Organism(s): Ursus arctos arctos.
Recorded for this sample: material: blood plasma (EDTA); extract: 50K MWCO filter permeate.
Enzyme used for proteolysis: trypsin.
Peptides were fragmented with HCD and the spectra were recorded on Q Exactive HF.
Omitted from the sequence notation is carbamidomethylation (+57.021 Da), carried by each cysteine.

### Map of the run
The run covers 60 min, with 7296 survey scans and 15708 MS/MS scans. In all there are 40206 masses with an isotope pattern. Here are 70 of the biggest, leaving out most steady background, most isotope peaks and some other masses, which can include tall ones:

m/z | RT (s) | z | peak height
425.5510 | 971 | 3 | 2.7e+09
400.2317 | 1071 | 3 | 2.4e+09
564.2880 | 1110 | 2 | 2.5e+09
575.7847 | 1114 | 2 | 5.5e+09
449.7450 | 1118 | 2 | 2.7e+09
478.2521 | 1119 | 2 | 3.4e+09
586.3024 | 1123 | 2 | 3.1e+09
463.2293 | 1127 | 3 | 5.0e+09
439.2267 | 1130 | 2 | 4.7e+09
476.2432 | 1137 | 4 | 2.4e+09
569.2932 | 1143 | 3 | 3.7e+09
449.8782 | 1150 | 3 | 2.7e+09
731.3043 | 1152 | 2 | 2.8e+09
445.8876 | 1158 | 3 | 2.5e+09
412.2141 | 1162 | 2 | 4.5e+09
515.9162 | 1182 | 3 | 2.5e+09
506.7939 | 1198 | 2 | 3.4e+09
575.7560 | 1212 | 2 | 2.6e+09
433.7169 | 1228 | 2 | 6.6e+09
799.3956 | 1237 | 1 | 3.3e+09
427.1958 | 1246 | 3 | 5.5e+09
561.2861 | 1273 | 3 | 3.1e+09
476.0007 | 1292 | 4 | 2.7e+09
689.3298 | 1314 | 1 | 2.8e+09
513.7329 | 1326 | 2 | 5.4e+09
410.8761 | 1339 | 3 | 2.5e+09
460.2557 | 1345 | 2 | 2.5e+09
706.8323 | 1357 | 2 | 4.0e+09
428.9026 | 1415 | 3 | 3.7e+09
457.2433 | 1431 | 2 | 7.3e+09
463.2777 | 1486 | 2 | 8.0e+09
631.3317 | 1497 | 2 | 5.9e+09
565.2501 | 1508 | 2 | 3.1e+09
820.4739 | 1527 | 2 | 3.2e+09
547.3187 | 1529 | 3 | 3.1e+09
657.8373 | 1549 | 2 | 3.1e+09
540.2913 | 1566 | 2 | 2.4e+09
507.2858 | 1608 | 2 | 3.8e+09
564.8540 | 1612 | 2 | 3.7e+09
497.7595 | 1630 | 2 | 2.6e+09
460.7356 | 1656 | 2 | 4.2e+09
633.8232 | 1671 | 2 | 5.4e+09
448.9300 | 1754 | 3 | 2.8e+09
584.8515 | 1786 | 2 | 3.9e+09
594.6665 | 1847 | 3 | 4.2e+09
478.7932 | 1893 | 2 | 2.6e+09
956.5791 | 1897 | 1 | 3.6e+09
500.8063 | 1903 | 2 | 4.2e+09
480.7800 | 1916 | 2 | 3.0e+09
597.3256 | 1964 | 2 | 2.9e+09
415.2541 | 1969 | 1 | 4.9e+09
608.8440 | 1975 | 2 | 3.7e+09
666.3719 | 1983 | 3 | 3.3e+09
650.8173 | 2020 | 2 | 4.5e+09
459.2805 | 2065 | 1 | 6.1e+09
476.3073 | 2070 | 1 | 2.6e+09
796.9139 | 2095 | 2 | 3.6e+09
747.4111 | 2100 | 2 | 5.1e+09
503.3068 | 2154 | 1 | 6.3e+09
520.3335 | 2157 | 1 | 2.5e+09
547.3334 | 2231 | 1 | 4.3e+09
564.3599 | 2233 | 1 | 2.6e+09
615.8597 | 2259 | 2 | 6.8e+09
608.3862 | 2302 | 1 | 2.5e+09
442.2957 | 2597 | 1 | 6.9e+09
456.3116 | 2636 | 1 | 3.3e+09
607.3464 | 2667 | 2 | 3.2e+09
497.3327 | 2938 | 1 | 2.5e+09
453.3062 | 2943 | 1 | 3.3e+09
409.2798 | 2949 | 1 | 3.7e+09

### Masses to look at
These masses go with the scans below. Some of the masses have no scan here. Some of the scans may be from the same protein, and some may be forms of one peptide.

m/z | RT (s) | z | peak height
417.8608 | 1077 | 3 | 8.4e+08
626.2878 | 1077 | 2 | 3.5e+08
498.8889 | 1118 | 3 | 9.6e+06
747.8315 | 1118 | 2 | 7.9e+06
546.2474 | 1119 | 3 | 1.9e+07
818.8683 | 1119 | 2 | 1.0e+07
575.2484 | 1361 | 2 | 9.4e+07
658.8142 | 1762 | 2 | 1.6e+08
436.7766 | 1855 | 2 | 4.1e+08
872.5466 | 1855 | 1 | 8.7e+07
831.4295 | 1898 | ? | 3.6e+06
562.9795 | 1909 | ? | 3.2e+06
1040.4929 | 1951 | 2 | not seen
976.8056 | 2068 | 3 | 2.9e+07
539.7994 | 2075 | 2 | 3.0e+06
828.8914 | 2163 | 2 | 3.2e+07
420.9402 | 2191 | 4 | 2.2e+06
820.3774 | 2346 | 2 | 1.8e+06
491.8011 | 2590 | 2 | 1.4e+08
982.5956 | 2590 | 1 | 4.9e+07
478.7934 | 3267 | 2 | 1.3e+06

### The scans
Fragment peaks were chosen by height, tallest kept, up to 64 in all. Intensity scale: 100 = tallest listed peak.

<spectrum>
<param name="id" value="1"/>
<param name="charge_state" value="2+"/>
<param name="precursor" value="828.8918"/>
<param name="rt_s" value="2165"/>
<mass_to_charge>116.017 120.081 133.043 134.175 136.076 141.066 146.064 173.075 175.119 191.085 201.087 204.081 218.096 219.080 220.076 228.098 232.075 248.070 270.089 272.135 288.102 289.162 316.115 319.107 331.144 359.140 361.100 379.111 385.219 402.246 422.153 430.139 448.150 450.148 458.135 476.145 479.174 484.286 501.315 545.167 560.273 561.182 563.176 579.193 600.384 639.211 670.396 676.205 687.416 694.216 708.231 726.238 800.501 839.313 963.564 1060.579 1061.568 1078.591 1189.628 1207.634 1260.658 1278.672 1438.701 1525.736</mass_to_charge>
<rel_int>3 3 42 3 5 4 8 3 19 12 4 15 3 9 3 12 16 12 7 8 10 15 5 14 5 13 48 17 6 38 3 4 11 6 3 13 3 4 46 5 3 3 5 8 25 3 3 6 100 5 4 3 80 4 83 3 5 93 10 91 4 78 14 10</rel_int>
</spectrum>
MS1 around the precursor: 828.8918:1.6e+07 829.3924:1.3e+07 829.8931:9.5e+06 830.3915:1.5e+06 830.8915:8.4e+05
Interpretation: MSCAEDYLSVVLNR
How sure: almost certain
Protein: Albumin (ALB, A0A384C9B0, Ursus maritimus)
Fragment ions: imm(C(cam)) = 133.04, imm(Y) = 136.08, y(1) = 175.12, a(2) = 191.09, int AE = 201.09, int CA-CO = 204.08, b(2) = 219.08, int SC-CO = 220.08, int CA = 232.08, int SC = 248.07, y(2)-NH3 = 272.14, y(2) = 289.16, int AED = 316.12, int SCA = 319.11, b(3)-H2O = 361.10, b(3) = 379.11, y(3)-NH3 = 385.22, y(3) = 402.25, a(4) = 422.15, int SCAE = 448.15, b(4) = 450.15, int CAED = 476.15, y(4)-NH3 = 484.29, y(4) = 501.32, b(5)-H2O = 561.18, b(5) = 579.19, y(5) = 600.38, y(6)-NH3 = 670.40, b(6)-H2O = 676.21, y(6) = 687.42, b(6) = 694.22, y(7) = 800.50, y(8) = 963.56, y(9)-H2O = 1060.58, y(9)-NH3 = 1061.57, y(9) = 1078.59, y(10)-H2O = 1189.63, y(10) = 1207.63, y(11)-H2O = 1260.66, y(11) = 1278.67, y(12) = 1438.70, y(13) = 1525.74

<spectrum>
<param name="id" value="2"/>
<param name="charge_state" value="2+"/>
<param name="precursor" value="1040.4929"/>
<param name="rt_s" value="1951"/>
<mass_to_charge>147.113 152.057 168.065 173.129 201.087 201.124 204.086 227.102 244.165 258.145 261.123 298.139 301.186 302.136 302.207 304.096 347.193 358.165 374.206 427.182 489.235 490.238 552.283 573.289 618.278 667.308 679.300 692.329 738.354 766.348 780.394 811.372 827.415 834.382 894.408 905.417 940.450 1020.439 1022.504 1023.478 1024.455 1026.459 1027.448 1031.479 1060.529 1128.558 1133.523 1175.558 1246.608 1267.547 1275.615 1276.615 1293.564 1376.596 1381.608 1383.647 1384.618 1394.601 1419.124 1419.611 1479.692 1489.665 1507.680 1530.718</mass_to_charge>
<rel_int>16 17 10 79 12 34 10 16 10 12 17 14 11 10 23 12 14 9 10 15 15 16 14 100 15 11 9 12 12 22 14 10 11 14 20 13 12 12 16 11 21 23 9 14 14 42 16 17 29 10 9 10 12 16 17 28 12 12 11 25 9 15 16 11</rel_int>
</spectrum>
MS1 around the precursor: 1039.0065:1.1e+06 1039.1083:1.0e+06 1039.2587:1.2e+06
Interpretation: AETFTFHADLCTLPEAEK
How sure: almost certain
Protein: Albumin (ALB, A0A384C9B0, Ursus maritimus)
Fragment ions: y(1) = 147.11, b(2) = 201.09, y(2)-H2O = 258.15, int PEA = 298.14, b(3) = 302.14, y(3) = 347.19, int PEAE = 427.18, y(5) = 573.29, b(6)-H2O = 679.30, y(12)++ = 692.33, b(7) = 834.38, b(8) = 905.42, y(16)++ = 940.45, b(9) = 1020.44, parent-H2O++ = 1031.48, y(9) = 1060.53, b(10) = 1133.52, y(10) = 1175.56, y(11) = 1246.61, b(11) = 1293.56, b(12)-H2O = 1376.60, y(12) = 1383.65, b(12) = 1394.60, a(13) = 1479.69, b(13)-H2O = 1489.67, b(13) = 1507.68, y(13) = 1530.72

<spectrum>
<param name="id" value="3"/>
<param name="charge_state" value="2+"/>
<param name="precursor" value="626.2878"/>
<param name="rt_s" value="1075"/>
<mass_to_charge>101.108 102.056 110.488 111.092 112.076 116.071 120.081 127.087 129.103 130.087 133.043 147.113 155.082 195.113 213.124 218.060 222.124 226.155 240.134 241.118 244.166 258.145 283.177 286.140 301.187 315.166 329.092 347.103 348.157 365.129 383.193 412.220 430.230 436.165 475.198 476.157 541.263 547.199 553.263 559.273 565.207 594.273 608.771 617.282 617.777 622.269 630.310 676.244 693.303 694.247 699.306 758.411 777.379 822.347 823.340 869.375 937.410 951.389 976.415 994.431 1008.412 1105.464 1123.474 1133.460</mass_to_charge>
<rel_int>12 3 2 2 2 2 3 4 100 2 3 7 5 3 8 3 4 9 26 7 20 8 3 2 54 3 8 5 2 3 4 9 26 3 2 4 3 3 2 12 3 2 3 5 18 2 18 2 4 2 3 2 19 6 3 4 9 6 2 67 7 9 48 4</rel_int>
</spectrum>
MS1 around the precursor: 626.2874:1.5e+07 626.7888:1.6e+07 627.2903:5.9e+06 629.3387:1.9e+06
Interpretation: KEGCFAEEGPK
How sure: almost certain
Protein: Albumin (ALB, A0A384C9B0, Ursus maritimus)
Fragment ions: a(1) = 101.11, imm(E) = 102.06, imm(F) = 120.08, int GP-CO = 127.09, y(1)-H2O = 129.10, y(1)-NH3 = 130.09, imm(C(cam)) = 133.04, y(1) = 147.11, int GP = 155.08, int GC = 218.06, y(2)-H2O = 226.16, b(2)-H2O = 240.13, b(2)-NH3 = 241.12, y(2) = 244.17, b(2) = 258.15, y(3)-H2O = 283.18, y(3) = 301.19, b(3) = 315.17, int EGC-H2O = 329.09, int EGC = 347.10, int FAE = 348.16, int GCF = 365.13, y(4)-H2O = 412.22, y(4) = 430.23, int GCFA = 436.17, b(4) = 475.20, y(5)-H2O = 541.26, y(5) = 559.27, a(5) = 594.27, parent-H2O++ = 617.28, parent-NH3++ = 617.78, b(5) = 622.27, y(6) = 630.31, b(6) = 693.30, y(7) = 777.38, b(7) = 822.35, y(8) = 937.41, b(8) = 951.39, y(9)-H2O = 976.42, y(9) = 994.43, b(9) = 1008.41, b(10) = 1105.46, y(10) = 1123.47

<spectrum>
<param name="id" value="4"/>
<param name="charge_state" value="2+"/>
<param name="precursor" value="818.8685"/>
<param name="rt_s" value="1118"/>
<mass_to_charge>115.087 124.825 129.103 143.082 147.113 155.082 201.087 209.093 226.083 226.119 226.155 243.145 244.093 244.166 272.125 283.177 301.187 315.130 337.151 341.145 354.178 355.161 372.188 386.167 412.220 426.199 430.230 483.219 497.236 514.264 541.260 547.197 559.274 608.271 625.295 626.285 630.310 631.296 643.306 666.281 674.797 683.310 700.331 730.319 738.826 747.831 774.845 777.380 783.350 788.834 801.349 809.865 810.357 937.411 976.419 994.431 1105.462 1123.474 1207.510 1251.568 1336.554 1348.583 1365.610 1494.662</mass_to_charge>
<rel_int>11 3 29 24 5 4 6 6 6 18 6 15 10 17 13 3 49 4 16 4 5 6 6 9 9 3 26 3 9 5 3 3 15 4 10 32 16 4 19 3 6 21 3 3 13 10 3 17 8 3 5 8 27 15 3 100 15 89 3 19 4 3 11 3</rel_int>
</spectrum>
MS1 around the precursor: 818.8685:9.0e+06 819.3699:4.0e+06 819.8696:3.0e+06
Compared with scan 3, this peptide measures about 385.16 Da heavier. The peaks in common include that scan's y(3), y(4), y(5), y(6), y(7), y(8), y(9) and y(10). Shifted by that mass: that scan's b(2) to 643.31 (b(6) here), b(3) to 700.33 (b(7) here), b(7) to 1207.51 (b(11) here), b(8) to 1336.55 (b(12) here).
Interpretation: AAENKEGCFAEEGPK
How sure: almost certain
Protein: Albumin (ALB, A0A384C9B0, Ursus maritimus)
Fragment ions: a(2) = 115.09, y(1)-H2O = 129.10, b(2) = 143.08, y(1) = 147.11, int GP = 155.08, int AE = 201.09, int EN-H2O = 226.08, y(2)-H2O = 226.16, int NK = 243.15, int EN = 244.09, y(2) = 244.17, b(3) = 272.13, y(3)-H2O = 283.18, y(3) = 301.19, int AEN = 315.13, int ENK-H2O = 354.18, int ENK = 372.19, b(4) = 386.17, y(4)-H2O = 412.22, y(4) = 430.23, b(5)-NH3 = 497.24, b(5) = 514.26, y(5)-H2O = 541.26, y(5) = 559.27, b(6)-H2O = 625.30, y(11)++ = 626.29, y(6) = 630.31, b(6) = 643.31, y(12)-NH3++ = 674.80, y(12)++ = 683.31, b(7) = 700.33, y(13)-H2O++ = 738.83, y(13)++ = 747.83, y(7) = 777.38, y(14)++ = 783.35, parent-H2O++ = 809.87, parent-NH3++ = 810.36, y(8) = 937.41, y(9)-H2O = 976.42, y(9) = 994.43, y(10)-H2O = 1105.46, y(10) = 1123.47, b(11) = 1207.51, y(11) = 1251.57, b(12) = 1336.55, y(12)-NH3 = 1348.58, y(12) = 1365.61, y(13) = 1494.66

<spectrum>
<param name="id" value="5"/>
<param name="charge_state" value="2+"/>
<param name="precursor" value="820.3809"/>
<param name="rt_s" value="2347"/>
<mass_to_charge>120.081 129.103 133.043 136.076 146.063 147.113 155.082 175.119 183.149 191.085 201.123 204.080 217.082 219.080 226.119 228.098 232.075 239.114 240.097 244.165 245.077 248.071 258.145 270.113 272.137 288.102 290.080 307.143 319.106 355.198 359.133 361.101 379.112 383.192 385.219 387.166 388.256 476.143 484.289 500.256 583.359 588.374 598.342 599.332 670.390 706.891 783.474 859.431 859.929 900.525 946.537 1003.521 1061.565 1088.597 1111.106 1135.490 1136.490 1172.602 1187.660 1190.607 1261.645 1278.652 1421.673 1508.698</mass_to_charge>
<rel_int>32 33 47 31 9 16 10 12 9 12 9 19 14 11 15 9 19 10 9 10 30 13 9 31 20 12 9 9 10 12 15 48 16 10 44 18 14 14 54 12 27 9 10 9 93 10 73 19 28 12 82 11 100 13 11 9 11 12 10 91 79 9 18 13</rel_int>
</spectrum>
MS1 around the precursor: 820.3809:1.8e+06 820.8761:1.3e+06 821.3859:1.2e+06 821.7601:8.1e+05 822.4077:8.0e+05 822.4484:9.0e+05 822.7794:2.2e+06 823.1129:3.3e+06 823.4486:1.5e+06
Relative to scan 1, this peptide measures about 17.02 Da lighter. The peaks in common include scan 1's b(2), b(3) and y(1). Moved by the same mass: that scan's y(2) to 272.14, y(3) to 385.22, y(4) to 484.29, y(5) to 583.36, y(6) to 670.39.
Interpretation: MSCAEDYLSVVLN[Ammonia-loss]R
How sure: more likely than not
Protein: Albumin (ALB, A0A384C9B0, Ursus maritimus), if the peptide is right
Fragment ions: imm(C(cam)) = 133.04, imm(Y) = 136.08, y(1) = 175.12, a(2) = 191.09, int LS = 201.12, int CA-CO = 204.08, int ED-CO = 217.08, b(2) = 219.08, int CA = 232.08, int ED = 245.08, int SC = 248.07, y(2) = 272.14, int SCA = 319.11, b(3)-H2O = 361.10, b(3) = 379.11, y(3) = 385.22, int CAED = 476.14, y(4) = 484.29, y(5) = 583.36, y(6) = 670.39, y(7) = 783.47, y(8) = 946.54, y(9) = 1061.57, y(10)-H2O = 1172.60, y(10) = 1190.61, y(11) = 1261.65, y(12) = 1421.67, y(13) = 1508.70

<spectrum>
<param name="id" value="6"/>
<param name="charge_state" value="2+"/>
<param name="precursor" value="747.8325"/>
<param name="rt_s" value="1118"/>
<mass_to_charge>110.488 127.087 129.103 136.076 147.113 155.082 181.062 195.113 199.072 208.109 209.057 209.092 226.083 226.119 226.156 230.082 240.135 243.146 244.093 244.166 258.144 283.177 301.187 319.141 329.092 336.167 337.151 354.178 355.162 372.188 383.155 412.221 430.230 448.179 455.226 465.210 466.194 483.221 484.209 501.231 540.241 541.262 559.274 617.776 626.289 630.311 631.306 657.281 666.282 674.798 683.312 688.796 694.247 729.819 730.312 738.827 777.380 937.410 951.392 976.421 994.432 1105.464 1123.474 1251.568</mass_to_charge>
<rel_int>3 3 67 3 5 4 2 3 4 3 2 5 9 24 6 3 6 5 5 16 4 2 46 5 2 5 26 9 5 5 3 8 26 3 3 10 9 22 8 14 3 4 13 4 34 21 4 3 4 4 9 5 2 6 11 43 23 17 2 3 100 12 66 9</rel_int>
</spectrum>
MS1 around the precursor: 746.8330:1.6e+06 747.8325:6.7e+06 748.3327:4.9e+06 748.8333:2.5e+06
Compared with scan 4, the neutral mass is about 142.07 Da lighter. The two peak together, so the shorter may have broken off the longer in the ion source. The peaks in common include that scan's y(6), y(7), y(8), y(9), y(10), y(11), y(11)++ and y(12)++. Shifted by that mass: that scan's b(4) to 244.09 (b(2) here), b(5) to 372.19 (b(3) here), b(6) to 501.23 (b(4) here).
Interpretation: ENKEGCFAEEGPK
How sure: almost certain
Protein: Albumin (ALB, A0A384C9B0, Ursus maritimus)
Fragment ions: int GP-CO = 127.09, y(1)-H2O = 129.10, y(1) = 147.11, int GP = 155.08, b(2)-H2O = 226.08, y(2)-H2O = 226.16, int KE-H2O = 240.14, int NK = 243.15, b(2) = 244.09, y(2) = 244.17, int KE = 258.14, y(3)-H2O = 283.18, y(3) = 301.19, b(3)-H2O = 354.18, b(3)-NH3 = 355.16, b(3) = 372.19, y(4)-H2O = 412.22, y(4) = 430.23, b(4)-H2O = 483.22, b(4)-NH3 = 484.21, b(4) = 501.23, b(5)-H2O = 540.24, y(5)-H2O = 541.26, y(5) = 559.27, y(11)-NH3++ = 617.78, y(11)++ = 626.29, y(6) = 630.31, y(12)-NH3++ = 674.80, y(12)++ = 683.31, parent-H2O++ = 738.83, y(7) = 777.38, y(8) = 937.41, y(9)-H2O = 976.42, y(9) = 994.43, y(10)-H2O = 1105.46, y(10) = 1123.47, y(11) = 1251.57

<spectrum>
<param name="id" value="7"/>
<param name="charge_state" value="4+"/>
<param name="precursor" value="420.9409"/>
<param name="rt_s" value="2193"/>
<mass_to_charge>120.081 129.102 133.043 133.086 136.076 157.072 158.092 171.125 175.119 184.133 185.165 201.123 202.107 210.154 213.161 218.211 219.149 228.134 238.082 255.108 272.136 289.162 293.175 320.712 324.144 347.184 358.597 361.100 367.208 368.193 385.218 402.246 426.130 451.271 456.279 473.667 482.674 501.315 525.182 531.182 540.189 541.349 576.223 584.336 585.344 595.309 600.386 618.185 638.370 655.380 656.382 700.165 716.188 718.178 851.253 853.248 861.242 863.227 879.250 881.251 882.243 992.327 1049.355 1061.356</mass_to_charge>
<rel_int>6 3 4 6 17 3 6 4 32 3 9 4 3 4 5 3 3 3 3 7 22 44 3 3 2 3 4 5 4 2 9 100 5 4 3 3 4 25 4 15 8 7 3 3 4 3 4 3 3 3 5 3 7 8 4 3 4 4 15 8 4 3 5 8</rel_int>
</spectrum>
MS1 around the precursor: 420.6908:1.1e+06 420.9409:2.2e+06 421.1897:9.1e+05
Compared with scan 1, the neutral mass is about 23.97 Da heavier. Recurring here: scan 1's y(1), y(2), y(3), y(4) and y(5). Shifted by that mass: scan 1's b(6) to 718.18.
Interpretation: MSCAEDYLSVVLNR + an aluminium ion in place of three protons (+23.958 Da) (site open)
How sure: highly likely
Protein: Albumin (ALB, A0A384C9B0, Ursus maritimus)
Fragment ions: imm(C(cam)) = 133.04, imm(Y) = 136.08, y(1)-NH3 = 158.09, y(1) = 175.12, int VL-CO = 185.17, int LS = 201.12, int VL = 213.16, int LN = 228.13, y(2)-NH3 = 272.14, y(2) = 289.16, b(3)-H2O = 361.10, y(3)-NH3 = 385.22, y(3) = 402.25, y(4) = 501.32, y(5) = 600.39, b(6)-H2O = 700.17, b(6) = 718.18, b(7)-H2O = 863.23

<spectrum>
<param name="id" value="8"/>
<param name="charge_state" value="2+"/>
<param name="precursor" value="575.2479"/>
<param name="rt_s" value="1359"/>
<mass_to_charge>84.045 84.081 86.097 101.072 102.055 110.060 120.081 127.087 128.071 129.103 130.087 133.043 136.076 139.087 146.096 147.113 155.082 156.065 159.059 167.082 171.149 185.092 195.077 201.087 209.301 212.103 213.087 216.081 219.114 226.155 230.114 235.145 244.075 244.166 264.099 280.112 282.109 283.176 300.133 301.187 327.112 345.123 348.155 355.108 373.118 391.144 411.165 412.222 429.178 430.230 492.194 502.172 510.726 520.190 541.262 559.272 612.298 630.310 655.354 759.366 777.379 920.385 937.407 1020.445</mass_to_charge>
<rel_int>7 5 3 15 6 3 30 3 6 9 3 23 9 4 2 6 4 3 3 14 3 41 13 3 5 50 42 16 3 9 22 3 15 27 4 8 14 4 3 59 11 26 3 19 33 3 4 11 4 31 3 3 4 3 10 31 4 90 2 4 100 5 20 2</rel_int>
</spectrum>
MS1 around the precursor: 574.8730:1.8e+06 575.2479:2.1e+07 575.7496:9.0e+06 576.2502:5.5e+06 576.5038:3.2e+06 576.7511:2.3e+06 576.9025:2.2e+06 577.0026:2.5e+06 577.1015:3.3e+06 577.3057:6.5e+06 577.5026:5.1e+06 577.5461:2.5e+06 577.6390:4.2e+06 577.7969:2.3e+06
Against scan 3, the neutral mass is about 102.08 Da lighter. Recurring here: scan 3's y(1), y(2), y(3), y(4), y(5), y(6), y(7) and y(8). Shifted by that mass: that scan's b(2) to 156.07 (b(1) here), b(3) to 213.09 (b(2) here), b(4) to 373.12 (b(3) here), b(5) to 520.19 (b(4) here).
Interpretation: [Delta:H(2)C(2)]-EGCFAEEGPK
How sure: about even
Protein: Albumin (ALB, A0A384C9B0, Ursus maritimus), if the peptide is right
Fragment ions: imm(E-H2O) = 84.05, imm(K-NH3) = 84.08, imm(E) = 102.06, imm(F) = 120.08, int GP-CO = 127.09, a(1) = 128.07, y(1)-H2O = 129.10, y(1)-NH3 = 130.09, imm(C(cam)) = 133.04, y(1) = 147.11, int GP = 155.08, b(1) = 156.07, a(2) = 185.09, b(2)-H2O = 195.08, int AE = 201.09, b(2) = 213.09, int FA = 219.11, y(2)-H2O = 226.16, y(2) = 244.17, y(3)-H2O = 283.18, y(3) = 301.19, a(3) = 345.12, int FAE = 348.16, b(3)-H2O = 355.11, b(3) = 373.12, y(4)-H2O = 412.22, y(4) = 430.23, a(4) = 492.19, b(4)-H2O = 502.17, b(4) = 520.19, y(5)-H2O = 541.26, y(5) = 559.27, y(6)-H2O = 612.30, y(6) = 630.31, y(7)-H2O = 759.37, y(7) = 777.38, y(8)-NH3 = 920.39, y(8) = 937.41

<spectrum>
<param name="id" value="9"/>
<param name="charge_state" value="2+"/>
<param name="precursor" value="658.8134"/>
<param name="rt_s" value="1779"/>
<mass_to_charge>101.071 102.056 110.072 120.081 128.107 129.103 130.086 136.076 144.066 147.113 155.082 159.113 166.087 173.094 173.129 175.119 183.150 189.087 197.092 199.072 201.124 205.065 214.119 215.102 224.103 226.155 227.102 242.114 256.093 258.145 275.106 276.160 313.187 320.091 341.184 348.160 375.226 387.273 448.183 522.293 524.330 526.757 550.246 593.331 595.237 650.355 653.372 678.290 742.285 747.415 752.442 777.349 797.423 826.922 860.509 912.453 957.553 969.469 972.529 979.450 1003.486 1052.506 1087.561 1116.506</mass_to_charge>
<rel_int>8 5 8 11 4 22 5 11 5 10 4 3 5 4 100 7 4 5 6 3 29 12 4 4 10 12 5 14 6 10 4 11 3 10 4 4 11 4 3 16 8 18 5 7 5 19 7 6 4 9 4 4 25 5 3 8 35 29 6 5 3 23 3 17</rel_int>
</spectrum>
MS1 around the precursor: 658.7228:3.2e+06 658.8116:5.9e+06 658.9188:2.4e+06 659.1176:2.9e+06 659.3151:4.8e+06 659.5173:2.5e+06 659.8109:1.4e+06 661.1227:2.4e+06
Interpretation: none found

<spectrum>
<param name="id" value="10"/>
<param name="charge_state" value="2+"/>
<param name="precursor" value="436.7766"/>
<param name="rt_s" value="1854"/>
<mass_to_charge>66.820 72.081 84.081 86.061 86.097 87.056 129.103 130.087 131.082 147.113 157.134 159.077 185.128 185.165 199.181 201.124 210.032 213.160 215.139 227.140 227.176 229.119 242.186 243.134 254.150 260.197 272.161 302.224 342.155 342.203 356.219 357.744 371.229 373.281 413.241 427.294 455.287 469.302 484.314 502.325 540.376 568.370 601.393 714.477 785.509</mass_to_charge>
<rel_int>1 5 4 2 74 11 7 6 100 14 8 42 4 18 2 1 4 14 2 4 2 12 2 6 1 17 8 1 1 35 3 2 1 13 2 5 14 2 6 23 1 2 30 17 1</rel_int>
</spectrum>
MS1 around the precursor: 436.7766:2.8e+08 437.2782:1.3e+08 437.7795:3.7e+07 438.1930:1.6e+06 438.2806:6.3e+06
Interpretation: SALVELLK
How sure: almost certain
Protein: Albumin (ALB, A0A384C9B0, Ursus maritimus)
Fragment ions: imm(V) = 72.08, imm(K-NH3) = 84.08, imm(L/I) = 86.10, y(1)-H2O = 129.10, y(1)-NH3 = 130.09, a(2) = 131.08, y(1) = 147.11, int AL-CO = 157.13, b(2) = 159.08, int AL = 185.13, int LV-CO = 185.17, int LL-CO = 199.18, int VE-CO = 201.12, int LV = 213.16, int EL-CO = 215.14, int LL = 227.18, int VE = 229.12, y(2)-H2O = 242.19, int EL = 243.13, b(3)-H2O = 254.15, y(2) = 260.20, b(3) = 272.16, int LVE = 342.20, int ELL = 356.22, y(6)++ = 357.74, b(4) = 371.23, y(3) = 373.28, int ALVE = 413.24, int LVEL = 455.29, y(4)-H2O = 484.31, y(4) = 502.33, y(5) = 601.39, y(6) = 714.48, y(7) = 785.51

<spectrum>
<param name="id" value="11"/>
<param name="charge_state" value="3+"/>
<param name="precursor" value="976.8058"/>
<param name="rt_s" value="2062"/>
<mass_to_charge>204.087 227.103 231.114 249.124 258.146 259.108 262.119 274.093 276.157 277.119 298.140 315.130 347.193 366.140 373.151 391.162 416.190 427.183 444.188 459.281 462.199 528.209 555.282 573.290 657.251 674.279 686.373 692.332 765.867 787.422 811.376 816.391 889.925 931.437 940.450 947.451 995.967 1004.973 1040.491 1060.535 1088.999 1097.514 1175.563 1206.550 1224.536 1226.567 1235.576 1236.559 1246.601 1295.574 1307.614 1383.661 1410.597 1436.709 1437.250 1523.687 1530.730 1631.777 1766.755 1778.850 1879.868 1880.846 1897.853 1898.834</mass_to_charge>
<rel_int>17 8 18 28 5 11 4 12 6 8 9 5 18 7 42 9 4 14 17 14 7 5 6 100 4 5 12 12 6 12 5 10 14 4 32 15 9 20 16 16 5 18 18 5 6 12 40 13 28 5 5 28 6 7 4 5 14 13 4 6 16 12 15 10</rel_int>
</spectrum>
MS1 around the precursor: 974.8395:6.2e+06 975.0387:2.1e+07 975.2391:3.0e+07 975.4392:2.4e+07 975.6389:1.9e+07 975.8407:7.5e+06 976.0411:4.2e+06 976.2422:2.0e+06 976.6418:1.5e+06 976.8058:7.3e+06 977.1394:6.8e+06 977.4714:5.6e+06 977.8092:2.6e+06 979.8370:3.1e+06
Interpretation: EFNAETFTFHADLCTLPEAEKQ[Deamidated]AKK picked at isotope +2
How sure: more likely than not
Other candidates: EFNAETFTFHADLCTLPEAEKQAKK picked at isotope +3 (less likely)
The 1 Da shift has two readings: isotope or deamidation.
Protein: Albumin (ALB, A0A384C9B0, Ursus maritimus)
Fragment ions for the first candidate: a(2) = 249.12, b(2)-H2O = 259.11, b(2) = 277.12, int PEA = 298.14, int NAE = 315.13, b(3)-H2O = 373.15, b(3) = 391.16, int PEAE = 427.18, b(4)-H2O = 444.19, b(4) = 462.20, int PEAEK = 555.28, b(6)-H2O = 674.28, b(19)-H2O++ = 1089.00, b(10) = 1224.54, b(21)++ = 1226.57, b(11) = 1295.57, b(12) = 1410.60, b(13) = 1523.69, b(15)-H2O = 1766.76, b(16) = 1897.85

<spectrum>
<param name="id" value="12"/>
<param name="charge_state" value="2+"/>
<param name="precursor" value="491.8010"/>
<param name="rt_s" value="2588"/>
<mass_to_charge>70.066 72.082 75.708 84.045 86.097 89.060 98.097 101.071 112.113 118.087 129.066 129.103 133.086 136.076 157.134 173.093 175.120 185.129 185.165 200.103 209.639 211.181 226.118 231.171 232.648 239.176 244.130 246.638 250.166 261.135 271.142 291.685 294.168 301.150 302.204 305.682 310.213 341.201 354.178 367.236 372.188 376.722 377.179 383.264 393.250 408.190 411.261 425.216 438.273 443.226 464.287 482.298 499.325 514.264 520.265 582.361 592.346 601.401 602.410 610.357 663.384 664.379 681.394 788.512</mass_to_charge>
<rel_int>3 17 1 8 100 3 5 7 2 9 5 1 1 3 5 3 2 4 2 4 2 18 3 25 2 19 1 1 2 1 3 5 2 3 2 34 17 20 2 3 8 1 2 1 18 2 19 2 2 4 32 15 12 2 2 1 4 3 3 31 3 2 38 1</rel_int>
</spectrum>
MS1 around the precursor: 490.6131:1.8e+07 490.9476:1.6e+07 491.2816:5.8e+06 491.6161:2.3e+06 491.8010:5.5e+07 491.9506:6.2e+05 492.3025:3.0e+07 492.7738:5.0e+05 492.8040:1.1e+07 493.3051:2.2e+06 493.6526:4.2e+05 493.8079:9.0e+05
Interpretation: [Delta:H(2)C(2)]-LVATAQAALV
How sure: highly likely
Protein: Albumin (ALB, A0A384C9B0, Ursus maritimus)
Fragment ions: imm(V) = 72.08, imm(Q-NH3) = 84.05, imm(L/I) = 86.10, imm(Q) = 101.07, a(1) = 112.11, y(1) = 118.09, int AL-CO = 157.13, int AT = 173.09, int AL = 185.13, int AQ = 200.10, a(2) = 211.18, int ATA-H2O = 226.12, y(2) = 231.17, b(2) = 239.18, int ATA = 244.13, int AQA = 271.14, int TAQ = 301.15, y(3) = 302.20, b(3) = 310.21, int ATAQ = 372.19, a(4) = 383.26, b(4)-H2O = 393.25, b(4) = 411.26, b(5)-H2O = 464.29, b(5) = 482.30, a(6) = 582.36, b(6)-H2O = 592.35, b(6) = 610.36, b(7)-H2O = 663.38, b(7) = 681.39

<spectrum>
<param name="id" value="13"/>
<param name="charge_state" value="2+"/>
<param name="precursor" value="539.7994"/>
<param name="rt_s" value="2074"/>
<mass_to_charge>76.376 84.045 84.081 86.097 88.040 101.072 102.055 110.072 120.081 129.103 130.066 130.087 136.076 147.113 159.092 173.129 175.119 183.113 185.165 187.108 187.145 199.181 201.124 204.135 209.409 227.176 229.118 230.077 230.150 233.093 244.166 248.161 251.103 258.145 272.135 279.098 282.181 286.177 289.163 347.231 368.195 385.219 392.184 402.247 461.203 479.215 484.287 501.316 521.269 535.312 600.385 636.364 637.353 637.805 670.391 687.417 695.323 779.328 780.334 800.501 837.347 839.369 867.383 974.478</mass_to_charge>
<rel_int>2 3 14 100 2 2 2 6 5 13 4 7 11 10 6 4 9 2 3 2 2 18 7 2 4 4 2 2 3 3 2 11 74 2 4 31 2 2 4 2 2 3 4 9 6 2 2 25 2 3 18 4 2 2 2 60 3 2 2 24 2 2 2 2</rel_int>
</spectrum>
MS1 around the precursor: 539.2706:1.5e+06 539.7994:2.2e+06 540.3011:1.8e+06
Against scan 1, this peptide measures about 578.18 Da lighter. Shared peaks include that scan's y(1), y(2), y(3), y(4), y(5), y(6) and y(7).
Interpretation: DYLSVVLNR
How sure: almost certain
Protein: Albumin (ALB, A0A384C9B0, Ursus maritimus)
Fragment ions: imm(L/I) = 86.10, a(1) = 88.04, imm(Y) = 136.08, int LS-CO = 173.13, y(1) = 175.12, int LS-H2O = 183.11, int SV = 187.11, int LS = 201.12, a(2) = 251.10, y(2)-NH3 = 272.14, b(2) = 279.10, int SVV = 286.18, y(2) = 289.16, y(3)-NH3 = 385.22, b(3) = 392.18, y(3) = 402.25, b(4)-H2O = 461.20, b(4) = 479.22, y(4)-NH3 = 484.29, y(4) = 501.32, y(5) = 600.39, y(6)-NH3 = 670.39, y(6) = 687.42, y(7) = 800.50

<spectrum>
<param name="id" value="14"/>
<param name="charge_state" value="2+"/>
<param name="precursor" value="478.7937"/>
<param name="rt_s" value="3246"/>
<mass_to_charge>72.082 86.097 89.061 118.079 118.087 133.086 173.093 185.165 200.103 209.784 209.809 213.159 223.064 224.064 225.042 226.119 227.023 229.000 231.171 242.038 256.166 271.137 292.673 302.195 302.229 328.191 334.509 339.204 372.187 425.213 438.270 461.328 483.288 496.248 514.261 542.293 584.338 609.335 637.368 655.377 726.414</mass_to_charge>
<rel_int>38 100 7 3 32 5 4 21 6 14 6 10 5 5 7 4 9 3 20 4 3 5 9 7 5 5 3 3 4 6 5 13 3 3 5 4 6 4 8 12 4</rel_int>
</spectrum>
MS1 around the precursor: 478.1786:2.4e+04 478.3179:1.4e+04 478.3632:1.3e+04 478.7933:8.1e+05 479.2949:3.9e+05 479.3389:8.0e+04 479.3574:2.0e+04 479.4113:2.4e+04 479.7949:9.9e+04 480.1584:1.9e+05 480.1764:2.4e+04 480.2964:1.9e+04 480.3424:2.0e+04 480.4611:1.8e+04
Relative to scan 12, the neutral mass is about 26.01 Da lighter. Recurring here: that scan's y(1) and y(2). Moved by the same mass: that scan's b(2) to 213.16, b(6) to 584.34, b(7) to 655.38.
Interpretation: LVATAQAALV
How sure: almost certain
Protein: Albumin (ALB, A0A384C9B0, Ursus maritimus)
Fragment ions: imm(V) = 72.08, imm(L/I) = 86.10, y(1) = 118.09, int AT = 173.09, a(2) = 185.17, int AQ = 200.10, b(2) = 213.16, y(2) = 231.17, int AAL = 256.17, int ATAQ = 372.19, b(5)-H2O = 438.27, b(6) = 584.34, b(7)-H2O = 637.37, b(7) = 655.38, b(8) = 726.41

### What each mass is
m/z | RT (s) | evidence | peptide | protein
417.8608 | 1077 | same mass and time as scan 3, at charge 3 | KEGCFAEEGPK | ALB
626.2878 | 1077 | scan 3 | KEGCFAEEGPK | ALB
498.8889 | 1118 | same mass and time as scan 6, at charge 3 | ENKEGCFAEEGPK | ALB
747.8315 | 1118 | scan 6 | ENKEGCFAEEGPK | ALB
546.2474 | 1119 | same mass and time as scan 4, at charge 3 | AAENKEGCFAEEGPK | ALB
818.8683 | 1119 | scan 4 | AAENKEGCFAEEGPK | ALB
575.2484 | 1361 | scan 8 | [Delta:H(2)C(2)]-EGCFAEEGPK (uncertain) | ALB, if the peptide is right
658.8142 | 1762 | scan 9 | unknown | -
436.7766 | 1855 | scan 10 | SALVELLK | ALB
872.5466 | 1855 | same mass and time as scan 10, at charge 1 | SALVELLK | ALB
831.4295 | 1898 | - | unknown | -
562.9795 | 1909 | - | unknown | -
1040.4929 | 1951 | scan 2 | AETFTFHADLCTLPEAEK | ALB
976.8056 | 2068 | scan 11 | EFNAETFTFHADLCTLPEAEKQ[Deamidated]AKK picked at isotope +2 (uncertain) | ALB
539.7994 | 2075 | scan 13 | DYLSVVLNR | ALB
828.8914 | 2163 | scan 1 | MSCAEDYLSVVLNR | ALB
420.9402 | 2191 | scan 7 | MSCAEDYLSVVLNR + an aluminium ion in place of three protons (+23.958 Da) (site open) | ALB
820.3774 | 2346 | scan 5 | MSCAEDYLSVVLN[Ammonia-loss]R (uncertain) | ALB, if the peptide is right
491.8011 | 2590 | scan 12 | [Delta:H(2)C(2)]-LVATAQAALV | ALB
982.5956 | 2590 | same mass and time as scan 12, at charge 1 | [Delta:H(2)C(2)]-LVATAQAALV | ALB
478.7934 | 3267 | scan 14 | LVATAQAALV | ALB

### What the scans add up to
- Scans 1, 2, 3, 4, 6, 7, 10, 11, 12, 13 and 14: 9 peptides of Albumin (ALB, A0A384C9B0, Ursus maritimus). These scans cover residues 470-483, 525-549, 551-558 and 584-608 of its 608 residues. Scans 5 and 8 may belong here too.